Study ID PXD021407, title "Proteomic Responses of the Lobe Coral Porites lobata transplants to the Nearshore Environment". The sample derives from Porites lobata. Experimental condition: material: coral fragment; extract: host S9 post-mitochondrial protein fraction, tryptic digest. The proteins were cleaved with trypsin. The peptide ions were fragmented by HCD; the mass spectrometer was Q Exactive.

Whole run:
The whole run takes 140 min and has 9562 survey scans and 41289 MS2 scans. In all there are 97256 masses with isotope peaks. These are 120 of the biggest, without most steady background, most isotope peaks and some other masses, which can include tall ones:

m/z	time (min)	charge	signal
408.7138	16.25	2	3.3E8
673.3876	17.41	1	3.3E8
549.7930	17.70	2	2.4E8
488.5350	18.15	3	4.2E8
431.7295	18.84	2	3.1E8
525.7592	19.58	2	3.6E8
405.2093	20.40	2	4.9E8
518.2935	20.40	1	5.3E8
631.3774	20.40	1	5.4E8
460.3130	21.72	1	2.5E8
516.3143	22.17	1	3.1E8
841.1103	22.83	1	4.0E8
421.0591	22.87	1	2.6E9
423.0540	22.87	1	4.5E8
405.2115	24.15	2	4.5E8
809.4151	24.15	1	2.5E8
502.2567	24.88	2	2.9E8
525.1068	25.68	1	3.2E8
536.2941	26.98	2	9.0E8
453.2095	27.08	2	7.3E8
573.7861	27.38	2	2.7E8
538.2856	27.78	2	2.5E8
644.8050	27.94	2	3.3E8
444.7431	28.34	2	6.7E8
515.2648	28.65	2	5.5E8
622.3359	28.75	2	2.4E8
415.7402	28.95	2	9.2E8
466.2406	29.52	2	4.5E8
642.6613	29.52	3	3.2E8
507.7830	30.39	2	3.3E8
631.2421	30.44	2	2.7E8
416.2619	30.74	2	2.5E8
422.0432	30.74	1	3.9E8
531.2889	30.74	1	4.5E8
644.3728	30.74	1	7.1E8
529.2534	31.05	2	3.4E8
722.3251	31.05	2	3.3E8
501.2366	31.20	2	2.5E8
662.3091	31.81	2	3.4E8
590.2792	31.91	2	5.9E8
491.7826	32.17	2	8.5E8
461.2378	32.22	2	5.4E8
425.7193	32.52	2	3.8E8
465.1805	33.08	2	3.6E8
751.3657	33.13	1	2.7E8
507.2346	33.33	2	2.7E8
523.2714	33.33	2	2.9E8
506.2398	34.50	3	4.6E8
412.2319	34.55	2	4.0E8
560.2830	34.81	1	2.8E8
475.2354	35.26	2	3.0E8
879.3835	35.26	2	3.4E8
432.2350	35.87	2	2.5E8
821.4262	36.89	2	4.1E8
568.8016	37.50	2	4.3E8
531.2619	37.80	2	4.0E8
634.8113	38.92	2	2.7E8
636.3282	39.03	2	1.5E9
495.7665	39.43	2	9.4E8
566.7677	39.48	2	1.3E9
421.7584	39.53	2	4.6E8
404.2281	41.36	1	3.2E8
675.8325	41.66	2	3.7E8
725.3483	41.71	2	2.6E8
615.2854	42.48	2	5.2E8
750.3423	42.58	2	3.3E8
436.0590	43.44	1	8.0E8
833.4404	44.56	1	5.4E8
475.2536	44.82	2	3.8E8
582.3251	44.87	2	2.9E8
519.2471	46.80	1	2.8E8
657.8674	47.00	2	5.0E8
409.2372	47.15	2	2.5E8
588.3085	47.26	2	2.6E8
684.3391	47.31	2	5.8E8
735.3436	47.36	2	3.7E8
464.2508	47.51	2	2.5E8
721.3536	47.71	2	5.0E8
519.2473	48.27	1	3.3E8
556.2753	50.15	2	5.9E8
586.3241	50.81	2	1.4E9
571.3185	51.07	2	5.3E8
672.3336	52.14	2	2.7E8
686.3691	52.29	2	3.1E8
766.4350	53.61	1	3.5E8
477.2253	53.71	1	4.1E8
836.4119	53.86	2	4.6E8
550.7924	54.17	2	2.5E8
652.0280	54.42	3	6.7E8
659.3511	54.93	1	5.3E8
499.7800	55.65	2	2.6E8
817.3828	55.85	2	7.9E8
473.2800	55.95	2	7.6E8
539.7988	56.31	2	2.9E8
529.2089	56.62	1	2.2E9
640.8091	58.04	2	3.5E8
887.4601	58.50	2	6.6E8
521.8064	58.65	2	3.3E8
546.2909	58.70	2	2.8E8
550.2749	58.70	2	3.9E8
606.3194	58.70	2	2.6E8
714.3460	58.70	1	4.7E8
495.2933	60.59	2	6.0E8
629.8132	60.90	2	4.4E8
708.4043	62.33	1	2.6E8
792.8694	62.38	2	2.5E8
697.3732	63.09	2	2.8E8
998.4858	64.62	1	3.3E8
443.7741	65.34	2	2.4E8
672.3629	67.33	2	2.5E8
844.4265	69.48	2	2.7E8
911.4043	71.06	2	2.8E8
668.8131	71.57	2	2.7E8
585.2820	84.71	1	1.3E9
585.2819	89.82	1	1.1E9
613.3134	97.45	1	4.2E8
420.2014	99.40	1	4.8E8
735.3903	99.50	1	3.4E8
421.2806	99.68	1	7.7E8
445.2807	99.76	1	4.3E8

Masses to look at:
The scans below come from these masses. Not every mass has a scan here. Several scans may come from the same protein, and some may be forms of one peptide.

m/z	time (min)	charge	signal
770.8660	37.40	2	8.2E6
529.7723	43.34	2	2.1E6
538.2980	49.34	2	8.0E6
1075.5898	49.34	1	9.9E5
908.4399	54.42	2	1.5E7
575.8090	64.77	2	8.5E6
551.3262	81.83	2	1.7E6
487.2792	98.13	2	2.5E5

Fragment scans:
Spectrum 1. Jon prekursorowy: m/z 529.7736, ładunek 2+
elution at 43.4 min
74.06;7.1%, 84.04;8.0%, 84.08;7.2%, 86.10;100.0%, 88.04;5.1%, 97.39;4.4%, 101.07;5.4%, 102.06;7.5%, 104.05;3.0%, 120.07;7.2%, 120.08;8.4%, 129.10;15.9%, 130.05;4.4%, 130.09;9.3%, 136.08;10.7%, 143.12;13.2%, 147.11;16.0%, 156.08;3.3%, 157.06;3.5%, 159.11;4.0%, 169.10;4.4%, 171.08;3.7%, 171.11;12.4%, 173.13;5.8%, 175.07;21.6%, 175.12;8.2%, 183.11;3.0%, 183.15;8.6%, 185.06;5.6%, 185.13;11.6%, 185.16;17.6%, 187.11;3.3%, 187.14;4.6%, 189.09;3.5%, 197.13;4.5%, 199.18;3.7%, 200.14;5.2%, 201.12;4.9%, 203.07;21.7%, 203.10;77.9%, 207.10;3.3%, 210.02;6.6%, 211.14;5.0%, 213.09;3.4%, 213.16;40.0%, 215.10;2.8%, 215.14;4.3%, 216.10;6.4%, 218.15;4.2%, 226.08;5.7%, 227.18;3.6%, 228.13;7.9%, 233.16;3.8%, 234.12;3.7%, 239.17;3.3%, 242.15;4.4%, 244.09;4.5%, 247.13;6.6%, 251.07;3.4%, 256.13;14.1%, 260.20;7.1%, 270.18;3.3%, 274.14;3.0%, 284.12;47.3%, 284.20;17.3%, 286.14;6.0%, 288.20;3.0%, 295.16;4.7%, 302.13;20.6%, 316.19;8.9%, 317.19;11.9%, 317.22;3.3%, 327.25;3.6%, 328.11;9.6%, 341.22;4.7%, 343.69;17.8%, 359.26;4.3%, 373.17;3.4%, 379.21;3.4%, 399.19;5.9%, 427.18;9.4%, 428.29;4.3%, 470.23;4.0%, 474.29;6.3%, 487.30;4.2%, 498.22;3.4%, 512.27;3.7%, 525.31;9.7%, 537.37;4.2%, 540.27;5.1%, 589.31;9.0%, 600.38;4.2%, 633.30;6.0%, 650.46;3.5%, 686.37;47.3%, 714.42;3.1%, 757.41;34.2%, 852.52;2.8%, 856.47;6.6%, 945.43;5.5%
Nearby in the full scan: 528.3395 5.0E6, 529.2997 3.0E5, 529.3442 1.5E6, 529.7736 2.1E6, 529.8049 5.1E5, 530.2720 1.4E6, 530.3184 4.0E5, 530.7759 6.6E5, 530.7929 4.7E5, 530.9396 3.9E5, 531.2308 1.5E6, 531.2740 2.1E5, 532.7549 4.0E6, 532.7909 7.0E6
Explained peaks:
- immonium K-17, 84.08
- immonium L/I, 86.10
- a1, 88.04
- y1-18, 129.10
- y1-17, 130.09
- internal-VA-28, 143.12
- y1, 147.11
- internal-SV-28, 159.11
- internal-AP, 169.10
- internal-VA, 171.11
- a2, 175.07
- b2-18, 185.06
- internal-VL-28, 185.16
- internal-SV, 187.11
- b2, 203.07
- internal-PD, 213.09
- internal-VL, 213.16
- internal-DV, 215.10
- y2, 260.20
- a3, 274.14
- b3-18, 284.12
- y5^2, 295.16
- b3, 302.13
- internal-PDD, 328.11
- y6^2, 343.69
- y3, 359.26
- b4, 373.17
- y7^2, 379.21
- internal-PDDV, 427.18
- b5, 470.23
- y4, 474.29
- internal-PDDVL, 540.27
- y5, 589.31
- y6, 686.37
- y7, 757.41
- y8, 856.47
Peptide call: DSVAPDDVLK [secure]
From: GMP phosphodiesterase delta subunit domain-containing protein (PLOB_00019705, A0ABN8NNC4)

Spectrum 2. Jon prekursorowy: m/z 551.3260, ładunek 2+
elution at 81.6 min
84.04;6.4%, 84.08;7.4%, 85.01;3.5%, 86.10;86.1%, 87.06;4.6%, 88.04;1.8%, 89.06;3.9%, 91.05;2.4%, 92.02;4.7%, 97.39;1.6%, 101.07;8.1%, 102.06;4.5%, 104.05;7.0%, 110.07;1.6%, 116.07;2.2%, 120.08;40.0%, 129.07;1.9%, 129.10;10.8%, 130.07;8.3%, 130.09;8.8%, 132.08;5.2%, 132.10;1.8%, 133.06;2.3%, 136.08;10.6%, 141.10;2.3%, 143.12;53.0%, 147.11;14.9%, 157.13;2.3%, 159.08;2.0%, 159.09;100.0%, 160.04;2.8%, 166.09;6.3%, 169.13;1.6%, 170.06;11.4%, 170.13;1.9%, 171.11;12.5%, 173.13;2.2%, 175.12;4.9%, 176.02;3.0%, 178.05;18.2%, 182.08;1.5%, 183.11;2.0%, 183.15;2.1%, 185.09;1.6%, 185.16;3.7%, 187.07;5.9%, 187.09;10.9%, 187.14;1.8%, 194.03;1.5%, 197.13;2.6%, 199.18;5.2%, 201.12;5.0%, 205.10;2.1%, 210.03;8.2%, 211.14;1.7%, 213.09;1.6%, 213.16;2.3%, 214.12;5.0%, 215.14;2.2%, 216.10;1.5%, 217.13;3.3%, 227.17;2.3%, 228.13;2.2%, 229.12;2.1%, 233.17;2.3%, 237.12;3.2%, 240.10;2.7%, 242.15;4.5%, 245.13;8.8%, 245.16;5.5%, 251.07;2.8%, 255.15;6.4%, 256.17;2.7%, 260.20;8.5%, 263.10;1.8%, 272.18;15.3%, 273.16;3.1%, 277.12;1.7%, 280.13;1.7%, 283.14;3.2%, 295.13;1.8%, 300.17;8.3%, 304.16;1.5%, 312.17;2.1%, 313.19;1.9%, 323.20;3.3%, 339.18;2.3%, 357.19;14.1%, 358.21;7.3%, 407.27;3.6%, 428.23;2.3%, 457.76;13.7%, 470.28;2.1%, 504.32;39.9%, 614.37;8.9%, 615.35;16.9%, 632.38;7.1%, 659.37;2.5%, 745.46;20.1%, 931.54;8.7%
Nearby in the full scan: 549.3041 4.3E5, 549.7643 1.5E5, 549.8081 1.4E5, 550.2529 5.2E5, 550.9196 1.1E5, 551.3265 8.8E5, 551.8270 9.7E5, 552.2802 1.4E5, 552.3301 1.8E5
Explained peaks:
- immonium Q-17, 84.04
- immonium K-17, 84.08
- immonium L/I, 86.10
- immonium Q, 101.07
- immonium F, 120.08
- y1-18, 129.10
- y1-17, 130.09
- a2, 143.12
- y1, 147.11
- immonium W, 159.09
- b2, 171.11
- internal-PF-28, 217.13
- internal-LQ, 242.15
- internal-PF, 245.13
- y2, 260.20
- internal-LW-28, 272.18
- internal-LW, 300.17
- b3-18, 339.18
- b3, 357.19
- internal-PFL, 358.21
- y3, 407.27
- internal-WLQ, 428.23
- y7-17^2, 457.76
- b4, 470.28
- y4, 504.32
- y5-17, 615.35
- y5, 632.38
- y6, 745.46
- y7, 931.54
Peptide call: GLWLQPFLK [secure]
From: Serpin domain-containing protein (PLOB_00010097, A0ABN8NEP4)

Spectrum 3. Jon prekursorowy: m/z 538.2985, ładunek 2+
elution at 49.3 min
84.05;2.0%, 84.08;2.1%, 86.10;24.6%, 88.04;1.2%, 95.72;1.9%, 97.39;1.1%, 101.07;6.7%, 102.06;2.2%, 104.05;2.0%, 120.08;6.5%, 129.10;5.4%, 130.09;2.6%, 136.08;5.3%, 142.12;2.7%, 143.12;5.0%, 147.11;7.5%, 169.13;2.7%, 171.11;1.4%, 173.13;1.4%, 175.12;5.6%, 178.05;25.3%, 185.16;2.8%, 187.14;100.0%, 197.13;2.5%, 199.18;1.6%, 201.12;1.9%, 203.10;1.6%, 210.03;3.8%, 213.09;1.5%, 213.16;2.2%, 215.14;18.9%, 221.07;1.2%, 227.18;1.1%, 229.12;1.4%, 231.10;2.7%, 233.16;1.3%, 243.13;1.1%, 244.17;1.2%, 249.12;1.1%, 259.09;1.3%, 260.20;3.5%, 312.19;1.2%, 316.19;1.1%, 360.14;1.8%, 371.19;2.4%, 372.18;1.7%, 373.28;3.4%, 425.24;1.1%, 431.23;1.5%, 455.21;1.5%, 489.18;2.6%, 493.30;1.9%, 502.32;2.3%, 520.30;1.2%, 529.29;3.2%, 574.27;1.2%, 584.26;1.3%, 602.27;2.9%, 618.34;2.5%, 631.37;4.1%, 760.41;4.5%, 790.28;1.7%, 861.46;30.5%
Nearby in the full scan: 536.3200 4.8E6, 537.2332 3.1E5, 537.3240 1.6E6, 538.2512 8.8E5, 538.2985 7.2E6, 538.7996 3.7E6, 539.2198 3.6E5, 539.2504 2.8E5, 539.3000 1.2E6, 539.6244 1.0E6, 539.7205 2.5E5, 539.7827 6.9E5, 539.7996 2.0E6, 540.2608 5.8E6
Explained peaks:
- immonium E-18, 84.05
- immonium K-17, 84.08
- immonium L/I, 86.10
- immonium E, 102.06
- y1-18, 129.10
- y1-17, 130.09
- y1, 147.11
- a2, 187.14
- b2-18, 197.13
- internal-LL-28, 199.18
- internal-TE-28, 203.10
- internal-TE-18, 213.09
- b2, 215.14
- internal-LL, 227.18
- internal-TE, 231.10
- internal-EL, 243.13
- internal-EE, 259.09
- y2, 260.20
- b3, 316.19
- internal-TEE, 360.14
- internal-EEL, 372.18
- y3, 373.28
- y7^2, 431.23
- internal-TEEE, 489.18
- y4, 502.32
- precursor-18^2, 529.29
- b5, 574.27
- y5, 631.37
- y6, 760.41
- y7, 861.46
Peptide call: TITEEELLK [secure]
From: GMP phosphodiesterase delta subunit domain-containing protein (PLOB_00019705, A0ABN8NNC4)

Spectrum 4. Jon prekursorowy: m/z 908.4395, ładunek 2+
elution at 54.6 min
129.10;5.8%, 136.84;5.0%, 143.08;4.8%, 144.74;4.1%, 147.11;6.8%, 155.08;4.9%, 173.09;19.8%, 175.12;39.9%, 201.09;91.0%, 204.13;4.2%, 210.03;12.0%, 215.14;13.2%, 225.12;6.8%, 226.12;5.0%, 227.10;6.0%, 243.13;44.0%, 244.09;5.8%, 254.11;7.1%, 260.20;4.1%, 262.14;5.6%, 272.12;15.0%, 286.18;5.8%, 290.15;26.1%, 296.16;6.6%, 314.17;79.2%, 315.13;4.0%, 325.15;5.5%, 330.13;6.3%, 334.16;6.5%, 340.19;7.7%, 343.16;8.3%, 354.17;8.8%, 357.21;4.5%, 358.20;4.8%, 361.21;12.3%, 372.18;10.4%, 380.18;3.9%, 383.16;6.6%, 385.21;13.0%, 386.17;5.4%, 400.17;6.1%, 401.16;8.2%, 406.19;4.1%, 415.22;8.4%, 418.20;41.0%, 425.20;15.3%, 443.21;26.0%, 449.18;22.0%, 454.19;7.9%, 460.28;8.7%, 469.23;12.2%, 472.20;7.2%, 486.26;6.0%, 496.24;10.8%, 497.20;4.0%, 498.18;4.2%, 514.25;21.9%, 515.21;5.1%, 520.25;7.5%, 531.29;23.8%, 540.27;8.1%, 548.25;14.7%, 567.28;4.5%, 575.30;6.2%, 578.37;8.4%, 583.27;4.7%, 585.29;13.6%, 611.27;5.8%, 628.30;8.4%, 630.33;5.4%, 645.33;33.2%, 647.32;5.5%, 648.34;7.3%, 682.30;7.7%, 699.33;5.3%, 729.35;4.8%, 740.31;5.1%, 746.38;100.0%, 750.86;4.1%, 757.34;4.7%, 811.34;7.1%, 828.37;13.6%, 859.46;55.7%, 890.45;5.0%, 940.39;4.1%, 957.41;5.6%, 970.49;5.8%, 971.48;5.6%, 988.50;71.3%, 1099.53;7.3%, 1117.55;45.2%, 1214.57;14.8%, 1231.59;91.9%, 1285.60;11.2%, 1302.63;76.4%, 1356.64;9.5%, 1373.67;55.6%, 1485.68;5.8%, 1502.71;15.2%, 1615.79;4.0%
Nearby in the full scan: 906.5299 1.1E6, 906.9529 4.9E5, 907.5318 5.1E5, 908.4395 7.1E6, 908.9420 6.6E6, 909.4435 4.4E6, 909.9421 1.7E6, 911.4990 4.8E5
Explained peaks: none made
Peptide call: unidentified

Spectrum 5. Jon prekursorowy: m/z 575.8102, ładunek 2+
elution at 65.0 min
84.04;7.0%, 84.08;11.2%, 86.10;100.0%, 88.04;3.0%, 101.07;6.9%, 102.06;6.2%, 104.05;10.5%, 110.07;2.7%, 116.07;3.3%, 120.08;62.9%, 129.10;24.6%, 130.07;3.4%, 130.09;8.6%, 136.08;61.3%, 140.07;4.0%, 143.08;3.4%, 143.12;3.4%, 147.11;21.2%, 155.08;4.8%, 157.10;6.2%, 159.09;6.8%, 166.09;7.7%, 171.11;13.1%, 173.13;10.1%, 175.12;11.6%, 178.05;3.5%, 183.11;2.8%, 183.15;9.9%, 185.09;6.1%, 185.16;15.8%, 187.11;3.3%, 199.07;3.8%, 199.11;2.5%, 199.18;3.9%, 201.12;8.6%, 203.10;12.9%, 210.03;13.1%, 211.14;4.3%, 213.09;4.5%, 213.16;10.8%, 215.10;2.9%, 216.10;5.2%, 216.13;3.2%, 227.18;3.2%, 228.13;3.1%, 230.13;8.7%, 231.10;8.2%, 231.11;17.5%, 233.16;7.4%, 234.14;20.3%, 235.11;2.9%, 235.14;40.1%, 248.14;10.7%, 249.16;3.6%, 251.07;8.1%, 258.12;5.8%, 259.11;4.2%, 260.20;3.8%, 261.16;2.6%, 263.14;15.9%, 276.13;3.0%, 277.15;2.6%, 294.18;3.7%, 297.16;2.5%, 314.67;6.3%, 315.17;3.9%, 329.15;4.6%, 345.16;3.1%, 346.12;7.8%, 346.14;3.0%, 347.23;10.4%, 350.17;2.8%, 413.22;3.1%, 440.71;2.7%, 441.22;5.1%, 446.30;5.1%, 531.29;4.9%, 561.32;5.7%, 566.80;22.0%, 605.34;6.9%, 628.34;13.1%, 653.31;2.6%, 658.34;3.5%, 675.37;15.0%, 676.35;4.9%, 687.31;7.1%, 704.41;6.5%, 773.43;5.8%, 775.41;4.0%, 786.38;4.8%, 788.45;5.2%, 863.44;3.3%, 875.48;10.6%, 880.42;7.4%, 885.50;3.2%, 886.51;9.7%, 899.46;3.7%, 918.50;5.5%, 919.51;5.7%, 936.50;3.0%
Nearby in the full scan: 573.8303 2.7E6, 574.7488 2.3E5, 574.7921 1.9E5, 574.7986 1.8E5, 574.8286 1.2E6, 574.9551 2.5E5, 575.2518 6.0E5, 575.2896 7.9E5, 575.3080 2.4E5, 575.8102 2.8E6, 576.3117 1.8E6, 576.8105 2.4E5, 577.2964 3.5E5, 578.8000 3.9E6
Explained peaks:
- immonium Q-17, 84.04
- immonium K-17, 84.08
- immonium L/I, 86.10
- immonium D, 88.04
- a1, 101.07
- immonium F, 120.08
- y1-18, 129.10
- y1-17, 130.09
- y1, 147.11
- y2-18, 216.13
- y2, 234.14
- a2, 248.14
- b2-18, 258.12
- b2-17, 259.11
- b2, 276.13
- internal-SLN-18, 297.16
- internal-SLN, 315.17
- internal-NDV, 329.15
- b3-18, 345.16
- b3-17, 346.14
- y3, 347.23
- y4, 446.30
- y5, 561.32
- precursor-18^2, 566.80
- y6-17, 658.34
- y6, 675.37
- b6-18, 687.31
- b7-18, 786.38
- y7, 788.45
- y8, 875.48
- b8-18, 899.46
Peptide call: QFSLNDVLSK [secure]
From: Serpin domain-containing protein (PLOB_00010097, A0ABN8NEP4)

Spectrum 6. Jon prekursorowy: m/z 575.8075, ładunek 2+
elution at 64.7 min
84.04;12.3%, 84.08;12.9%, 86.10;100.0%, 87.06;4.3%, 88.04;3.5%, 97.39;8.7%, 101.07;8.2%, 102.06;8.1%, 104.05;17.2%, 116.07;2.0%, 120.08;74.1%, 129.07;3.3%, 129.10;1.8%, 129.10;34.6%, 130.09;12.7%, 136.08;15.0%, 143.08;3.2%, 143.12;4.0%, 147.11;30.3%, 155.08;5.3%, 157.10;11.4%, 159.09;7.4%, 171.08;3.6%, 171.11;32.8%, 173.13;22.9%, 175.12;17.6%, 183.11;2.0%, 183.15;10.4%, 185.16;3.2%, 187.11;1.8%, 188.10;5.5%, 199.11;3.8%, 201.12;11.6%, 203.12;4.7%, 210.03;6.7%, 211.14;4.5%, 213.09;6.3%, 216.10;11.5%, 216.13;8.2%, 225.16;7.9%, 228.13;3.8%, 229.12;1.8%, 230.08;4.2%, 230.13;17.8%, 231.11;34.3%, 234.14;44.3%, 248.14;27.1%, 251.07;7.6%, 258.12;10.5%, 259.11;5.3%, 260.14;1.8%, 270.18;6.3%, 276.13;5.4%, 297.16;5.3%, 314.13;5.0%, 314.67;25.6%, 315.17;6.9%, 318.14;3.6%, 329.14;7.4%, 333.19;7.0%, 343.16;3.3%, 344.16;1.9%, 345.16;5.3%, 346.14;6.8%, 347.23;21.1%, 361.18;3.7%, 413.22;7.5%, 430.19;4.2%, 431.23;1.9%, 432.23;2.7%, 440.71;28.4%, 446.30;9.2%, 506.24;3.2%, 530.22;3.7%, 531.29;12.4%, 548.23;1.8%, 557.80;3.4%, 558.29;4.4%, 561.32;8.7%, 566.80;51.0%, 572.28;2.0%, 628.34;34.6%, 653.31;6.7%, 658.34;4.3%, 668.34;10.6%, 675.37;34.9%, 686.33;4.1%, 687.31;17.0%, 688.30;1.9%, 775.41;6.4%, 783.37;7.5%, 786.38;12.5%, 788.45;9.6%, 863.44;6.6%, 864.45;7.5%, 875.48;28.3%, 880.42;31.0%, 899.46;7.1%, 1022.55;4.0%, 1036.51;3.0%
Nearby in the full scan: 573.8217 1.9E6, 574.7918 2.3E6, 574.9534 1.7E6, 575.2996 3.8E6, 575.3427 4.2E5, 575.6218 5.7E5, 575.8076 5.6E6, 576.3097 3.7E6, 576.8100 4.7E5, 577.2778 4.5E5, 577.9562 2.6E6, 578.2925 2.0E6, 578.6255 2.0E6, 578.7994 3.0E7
Same precursor as scan 5 and at about the same time. Recurring here: that scan's y1, y2, y3, y4, y5, y6, y7 and y8.
Explained peaks:
- immonium Q-17, 84.04
- immonium K-17, 84.08
- immonium L/I, 86.10
- immonium N, 87.06
- immonium D, 88.04
- a1, 101.07
- immonium F, 120.08
- y1-18, 129.10
- y1-17, 130.09
- y1, 147.11
- internal-SL-28, 173.13
- internal-SL-18, 183.11
- internal-SL, 201.12
- y2-18, 216.13
- internal-LN, 228.13
- internal-ND, 230.08
- y2, 234.14
- a2, 248.14
- b2-18, 258.12
- b2-17, 259.11
- b2, 276.13
- internal-SLN-18, 297.16
- internal-SLN, 315.17
- internal-NDV, 329.14
- internal-LND, 343.16
- b3-18, 345.16
- b3-17, 346.14
- y3, 347.23
- internal-SLND, 430.19
- y4, 446.30
- y5, 561.32
- precursor-18^2, 566.80
- b5-18, 572.28
- y6-17, 658.34
- y6, 675.37
- b6-18, 687.31
- b6-17, 688.30
- b7-18, 786.38
- y7, 788.45
- y8, 875.48
- b8-18, 899.46
- y9, 1022.55
Peptide call: QFSLNDVLSK [secure]
From: Serpin domain-containing protein (PLOB_00010097, A0ABN8NEP4)

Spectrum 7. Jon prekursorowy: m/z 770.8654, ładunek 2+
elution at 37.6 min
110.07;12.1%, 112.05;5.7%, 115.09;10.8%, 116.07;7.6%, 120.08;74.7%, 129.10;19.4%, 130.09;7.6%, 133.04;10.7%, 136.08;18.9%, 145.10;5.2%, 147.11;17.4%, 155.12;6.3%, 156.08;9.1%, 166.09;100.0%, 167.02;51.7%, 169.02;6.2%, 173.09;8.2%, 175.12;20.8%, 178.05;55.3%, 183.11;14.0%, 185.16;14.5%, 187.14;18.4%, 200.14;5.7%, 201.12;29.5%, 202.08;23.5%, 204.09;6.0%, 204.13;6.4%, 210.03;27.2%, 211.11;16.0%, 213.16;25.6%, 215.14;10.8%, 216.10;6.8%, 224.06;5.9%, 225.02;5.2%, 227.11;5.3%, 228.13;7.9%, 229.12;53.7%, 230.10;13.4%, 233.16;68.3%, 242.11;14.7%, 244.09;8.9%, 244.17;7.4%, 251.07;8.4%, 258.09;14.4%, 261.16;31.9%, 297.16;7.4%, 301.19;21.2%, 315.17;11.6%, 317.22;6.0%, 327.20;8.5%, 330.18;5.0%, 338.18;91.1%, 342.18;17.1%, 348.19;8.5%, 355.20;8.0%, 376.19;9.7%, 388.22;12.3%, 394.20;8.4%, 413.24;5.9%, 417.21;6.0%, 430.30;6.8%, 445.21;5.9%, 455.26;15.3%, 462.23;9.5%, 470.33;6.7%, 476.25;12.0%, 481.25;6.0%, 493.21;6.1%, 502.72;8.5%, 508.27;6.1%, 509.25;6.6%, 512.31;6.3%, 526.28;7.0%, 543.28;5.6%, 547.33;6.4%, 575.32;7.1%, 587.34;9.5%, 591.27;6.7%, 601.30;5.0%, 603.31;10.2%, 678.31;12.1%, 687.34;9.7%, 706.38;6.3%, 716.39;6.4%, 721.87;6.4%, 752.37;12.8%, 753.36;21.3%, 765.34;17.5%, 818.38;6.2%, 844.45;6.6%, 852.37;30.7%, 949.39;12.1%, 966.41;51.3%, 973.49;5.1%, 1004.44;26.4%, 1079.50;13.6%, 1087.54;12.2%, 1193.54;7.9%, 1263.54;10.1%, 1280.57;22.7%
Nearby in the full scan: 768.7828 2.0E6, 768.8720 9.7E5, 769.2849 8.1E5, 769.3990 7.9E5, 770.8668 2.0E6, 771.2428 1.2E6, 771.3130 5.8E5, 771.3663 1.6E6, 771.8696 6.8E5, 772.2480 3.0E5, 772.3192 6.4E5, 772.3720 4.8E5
Explained peaks:
- immonium F, 120.08
- y1-18, 129.10
- y1-17, 130.09
- y1, 147.11
- a2, 233.16
- b2, 261.16
- internal-LSN-18, 297.16
- internal-LSN, 315.17
- b3-18, 330.18
- internal-NLN, 342.18
- b3, 348.19
- b4-17, 445.21
- b4, 462.23
- y4, 476.25
- a5, 547.33
- b5, 575.32
- y5, 591.27
- y6, 678.31
- y7, 765.34
- y8, 852.37
- y9-17, 949.39
- y9, 966.41
- y10, 1079.50
- y11, 1193.54
- y12-17, 1263.54
- y12, 1280.57
Peptide call: FLSNLNSSSDNNTK [secure]
From: Serpin domain-containing protein (PLOB_00010097, A0ABN8NEP4)

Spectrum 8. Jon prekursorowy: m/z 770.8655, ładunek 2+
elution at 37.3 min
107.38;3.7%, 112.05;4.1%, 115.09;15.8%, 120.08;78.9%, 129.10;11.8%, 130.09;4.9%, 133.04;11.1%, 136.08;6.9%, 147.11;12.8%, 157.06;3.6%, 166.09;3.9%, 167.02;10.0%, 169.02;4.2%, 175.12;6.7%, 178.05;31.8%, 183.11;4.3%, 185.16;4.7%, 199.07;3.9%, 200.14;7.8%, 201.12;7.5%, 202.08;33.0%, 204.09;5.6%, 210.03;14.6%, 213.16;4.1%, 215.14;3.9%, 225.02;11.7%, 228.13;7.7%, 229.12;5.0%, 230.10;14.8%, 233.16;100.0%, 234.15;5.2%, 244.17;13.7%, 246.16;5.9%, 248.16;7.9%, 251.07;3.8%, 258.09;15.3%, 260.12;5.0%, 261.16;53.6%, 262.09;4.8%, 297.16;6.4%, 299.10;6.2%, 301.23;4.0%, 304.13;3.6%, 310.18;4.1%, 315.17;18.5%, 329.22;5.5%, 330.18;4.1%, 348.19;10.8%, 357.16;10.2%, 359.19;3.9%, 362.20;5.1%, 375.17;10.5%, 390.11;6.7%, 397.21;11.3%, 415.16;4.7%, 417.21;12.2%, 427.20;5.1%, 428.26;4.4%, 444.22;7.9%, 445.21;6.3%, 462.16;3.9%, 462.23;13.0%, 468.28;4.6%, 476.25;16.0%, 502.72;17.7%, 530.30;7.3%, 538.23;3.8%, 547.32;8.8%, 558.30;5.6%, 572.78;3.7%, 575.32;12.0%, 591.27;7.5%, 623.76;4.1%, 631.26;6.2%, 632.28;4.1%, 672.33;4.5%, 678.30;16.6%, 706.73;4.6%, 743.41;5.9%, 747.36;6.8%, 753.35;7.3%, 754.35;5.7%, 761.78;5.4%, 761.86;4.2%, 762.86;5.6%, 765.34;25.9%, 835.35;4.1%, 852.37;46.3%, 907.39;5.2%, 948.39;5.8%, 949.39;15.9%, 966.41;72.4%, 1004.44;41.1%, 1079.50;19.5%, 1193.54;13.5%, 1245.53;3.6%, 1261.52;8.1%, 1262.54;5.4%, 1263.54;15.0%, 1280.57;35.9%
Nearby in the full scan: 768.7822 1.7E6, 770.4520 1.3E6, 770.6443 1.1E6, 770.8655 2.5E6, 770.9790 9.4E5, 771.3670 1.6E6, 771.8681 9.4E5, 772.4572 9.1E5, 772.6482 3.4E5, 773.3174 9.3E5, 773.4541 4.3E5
The same precursor as scan 7 and at about the same time. Recurring here: that scan's y5, y6, y7, y8, y9, y10, y11 and y12.
Explained peaks:
- immonium F, 120.08
- y1-18, 129.10
- y1-17, 130.09
- y1, 147.11
- internal-LS-18, 183.11
- internal-NL-28, 200.14
- internal-LS, 201.12
- internal-SN, 202.08
- internal-NL, 228.13
- a2, 233.16
- y2, 248.16
- b2, 261.16
- internal-LSN-18, 297.16
- internal-LSN, 315.17
- b3-18, 330.18
- b3, 348.19
- y3, 362.20
- b4-18, 444.22
- b4-17, 445.21
- b4, 462.23
- y4, 476.25
- a5, 547.32
- b5-17, 558.30
- b5, 575.32
- y5, 591.27
- y12-17^2, 632.28
- b6-17, 672.33
- y6, 678.30
- precursor-18^2, 761.86
- y7, 765.34
- y8-17, 835.35
- y8, 852.37
- y9-18, 948.39
- y9-17, 949.39
- y9, 966.41
- y10, 1079.50
- y11, 1193.54
- y12-17, 1263.54
- y12, 1280.57
Peptide call: FLSNLNSSSDNNTK [secure]
From: Serpin domain-containing protein (PLOB_00010097, A0ABN8NEP4)

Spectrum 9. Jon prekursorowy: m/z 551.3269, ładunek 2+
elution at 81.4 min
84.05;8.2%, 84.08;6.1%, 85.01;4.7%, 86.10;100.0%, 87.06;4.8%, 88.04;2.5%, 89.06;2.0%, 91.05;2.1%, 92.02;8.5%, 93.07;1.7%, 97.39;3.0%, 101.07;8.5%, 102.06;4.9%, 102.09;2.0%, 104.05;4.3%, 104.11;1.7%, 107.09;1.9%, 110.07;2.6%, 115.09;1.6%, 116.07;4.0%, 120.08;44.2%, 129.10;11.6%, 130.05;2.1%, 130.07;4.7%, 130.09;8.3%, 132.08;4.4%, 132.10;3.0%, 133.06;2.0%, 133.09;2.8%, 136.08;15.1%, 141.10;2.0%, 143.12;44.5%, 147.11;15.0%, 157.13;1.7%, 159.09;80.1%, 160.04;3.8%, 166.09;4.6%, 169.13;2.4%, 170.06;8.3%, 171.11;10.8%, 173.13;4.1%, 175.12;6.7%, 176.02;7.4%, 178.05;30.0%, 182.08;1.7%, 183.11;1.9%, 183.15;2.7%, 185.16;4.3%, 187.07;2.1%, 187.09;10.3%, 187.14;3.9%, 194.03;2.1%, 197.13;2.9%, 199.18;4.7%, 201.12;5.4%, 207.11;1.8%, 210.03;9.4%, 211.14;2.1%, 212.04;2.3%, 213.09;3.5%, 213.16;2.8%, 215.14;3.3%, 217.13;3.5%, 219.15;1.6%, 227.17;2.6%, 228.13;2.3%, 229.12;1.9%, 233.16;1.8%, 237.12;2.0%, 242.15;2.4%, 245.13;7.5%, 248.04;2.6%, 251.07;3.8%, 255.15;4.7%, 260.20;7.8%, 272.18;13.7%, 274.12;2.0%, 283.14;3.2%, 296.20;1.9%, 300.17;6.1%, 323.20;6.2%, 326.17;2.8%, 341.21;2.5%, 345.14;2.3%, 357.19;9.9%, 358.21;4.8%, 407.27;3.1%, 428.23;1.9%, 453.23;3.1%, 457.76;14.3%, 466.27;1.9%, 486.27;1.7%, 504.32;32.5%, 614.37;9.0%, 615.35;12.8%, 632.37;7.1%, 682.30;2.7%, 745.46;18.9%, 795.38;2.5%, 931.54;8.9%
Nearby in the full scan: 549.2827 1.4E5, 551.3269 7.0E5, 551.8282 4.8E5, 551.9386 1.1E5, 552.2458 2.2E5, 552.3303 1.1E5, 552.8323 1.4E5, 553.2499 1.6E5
Same precursor as scan 2 and at about the same time. The peaks in common include that scan's b3, y1, y2, y3, y4, y5, y6 and y7.
Explained peaks:
- immonium Q-17, 84.05
- immonium K-17, 84.08
- immonium L/I, 86.10
- immonium Q, 101.07
- immonium F, 120.08
- y1-18, 129.10
- y1-17, 130.09
- a2, 143.12
- y1, 147.11
- immonium W, 159.09
- b2, 171.11
- internal-PF-28, 217.13
- internal-LQ, 242.15
- internal-PF, 245.13
- y2, 260.20
- internal-LW-28, 272.18
- internal-LW, 300.17
- b3, 357.19
- internal-PFL, 358.21
- y3, 407.27
- internal-WLQ, 428.23
- y7-17^2, 457.76
- y7^2, 466.27
- internal-LQPF, 486.27
- y4, 504.32
- y5-17, 615.35
- y5, 632.37
- y6, 745.46
- y7, 931.54
Peptide call: GLWLQPFLK [secure]
From: Serpin domain-containing protein (PLOB_00010097, A0ABN8NEP4)

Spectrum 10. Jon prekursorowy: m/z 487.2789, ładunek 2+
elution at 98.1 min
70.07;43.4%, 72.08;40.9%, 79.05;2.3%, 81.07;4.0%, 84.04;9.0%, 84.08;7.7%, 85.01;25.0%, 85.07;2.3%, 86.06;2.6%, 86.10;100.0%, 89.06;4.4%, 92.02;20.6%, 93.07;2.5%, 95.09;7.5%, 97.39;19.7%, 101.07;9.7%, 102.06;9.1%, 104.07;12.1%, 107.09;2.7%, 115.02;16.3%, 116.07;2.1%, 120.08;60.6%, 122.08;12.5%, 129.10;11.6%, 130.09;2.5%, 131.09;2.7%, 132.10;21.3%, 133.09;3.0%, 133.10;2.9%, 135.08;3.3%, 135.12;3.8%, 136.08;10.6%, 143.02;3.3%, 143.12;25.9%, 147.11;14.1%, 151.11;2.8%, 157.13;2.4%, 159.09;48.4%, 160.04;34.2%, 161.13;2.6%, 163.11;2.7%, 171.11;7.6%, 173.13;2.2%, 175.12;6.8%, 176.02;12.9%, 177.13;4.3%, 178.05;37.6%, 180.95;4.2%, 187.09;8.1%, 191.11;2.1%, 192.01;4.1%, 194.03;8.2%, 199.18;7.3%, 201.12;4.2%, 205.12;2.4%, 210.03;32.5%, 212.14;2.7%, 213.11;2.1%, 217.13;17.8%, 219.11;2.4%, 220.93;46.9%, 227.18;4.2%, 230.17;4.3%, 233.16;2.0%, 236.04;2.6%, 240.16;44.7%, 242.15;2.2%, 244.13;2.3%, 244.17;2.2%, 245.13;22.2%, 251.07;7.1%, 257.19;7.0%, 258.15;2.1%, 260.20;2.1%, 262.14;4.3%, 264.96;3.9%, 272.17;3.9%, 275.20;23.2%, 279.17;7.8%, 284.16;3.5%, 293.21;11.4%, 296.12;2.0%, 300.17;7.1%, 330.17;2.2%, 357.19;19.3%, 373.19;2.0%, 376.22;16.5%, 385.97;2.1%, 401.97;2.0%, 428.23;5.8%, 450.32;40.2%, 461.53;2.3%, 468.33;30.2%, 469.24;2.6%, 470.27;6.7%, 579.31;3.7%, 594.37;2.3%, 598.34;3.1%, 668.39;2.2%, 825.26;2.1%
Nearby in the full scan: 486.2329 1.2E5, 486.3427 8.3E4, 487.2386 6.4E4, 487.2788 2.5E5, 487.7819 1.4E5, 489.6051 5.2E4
Relative to scan 2, the neutral mass is about 128.09 Da lighter. The peaks in common include scan 2's b2, b3 and b4. Moved by the same mass: scan 2's y2 to 132.10 (y1 here), y3 to 279.17 (y2 here), y4 to 376.22 (y3 here).
Explained peaks:
- immonium P, 70.07
- immonium Q-17, 84.04
- immonium L/I, 86.10
- immonium Q, 101.07
- immonium F, 120.08
- y1, 132.10
- a2, 143.12
- immonium W, 159.09
- b2, 171.11
- y2, 279.17
- b3, 357.19
- internal-QPF, 373.19
- y3, 376.22
- internal-WLQ, 428.23
- b4, 470.27
- b5, 598.34
Peptide call: GLWLQPFL [favoured]
From: Serpin domain-containing protein (PLOB_00010097, A0ABN8NEP4), if the peptide is right

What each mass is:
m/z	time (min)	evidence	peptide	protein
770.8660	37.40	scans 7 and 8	FLSNLNSSSDNNTK	Serpin domain-containing protein (A0ABN8NEP4)
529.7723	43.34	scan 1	DSVAPDDVLK	GMP phosphodiesterase delta subunit domain-containing protein (A0ABN8NNC4)
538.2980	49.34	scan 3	TITEEELLK	GMP phosphodiesterase delta subunit domain-containing protein (A0ABN8NNC4)
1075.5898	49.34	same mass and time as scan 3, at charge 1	TITEEELLK	GMP phosphodiesterase delta subunit domain-containing protein (A0ABN8NNC4)
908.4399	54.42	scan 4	not assigned	-
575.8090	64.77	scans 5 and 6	QFSLNDVLSK	Serpin domain-containing protein (A0ABN8NEP4)
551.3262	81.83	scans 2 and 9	GLWLQPFLK	Serpin domain-containing protein (A0ABN8NEP4)
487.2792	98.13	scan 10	GLWLQPFL (uncertain)	Serpin domain-containing protein (A0ABN8NEP4), if the peptide is right

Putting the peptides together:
- Scans 1 and 3: 2 peptides of GMP phosphodiesterase delta subunit domain-containing protein (PLOB_00019705, A0ABN8NNC4). These scans cover residues 32-40 and 42-51 of its 221 residues.
- Scans 2, 5, 6, 7, 8 and 9: 3 peptides of Serpin domain-containing protein (PLOB_00010097, A0ABN8NEP4). These scans cover residues 79-92, 176-184 and 285-294 of its 383 residues. Scan 10 may belong here too.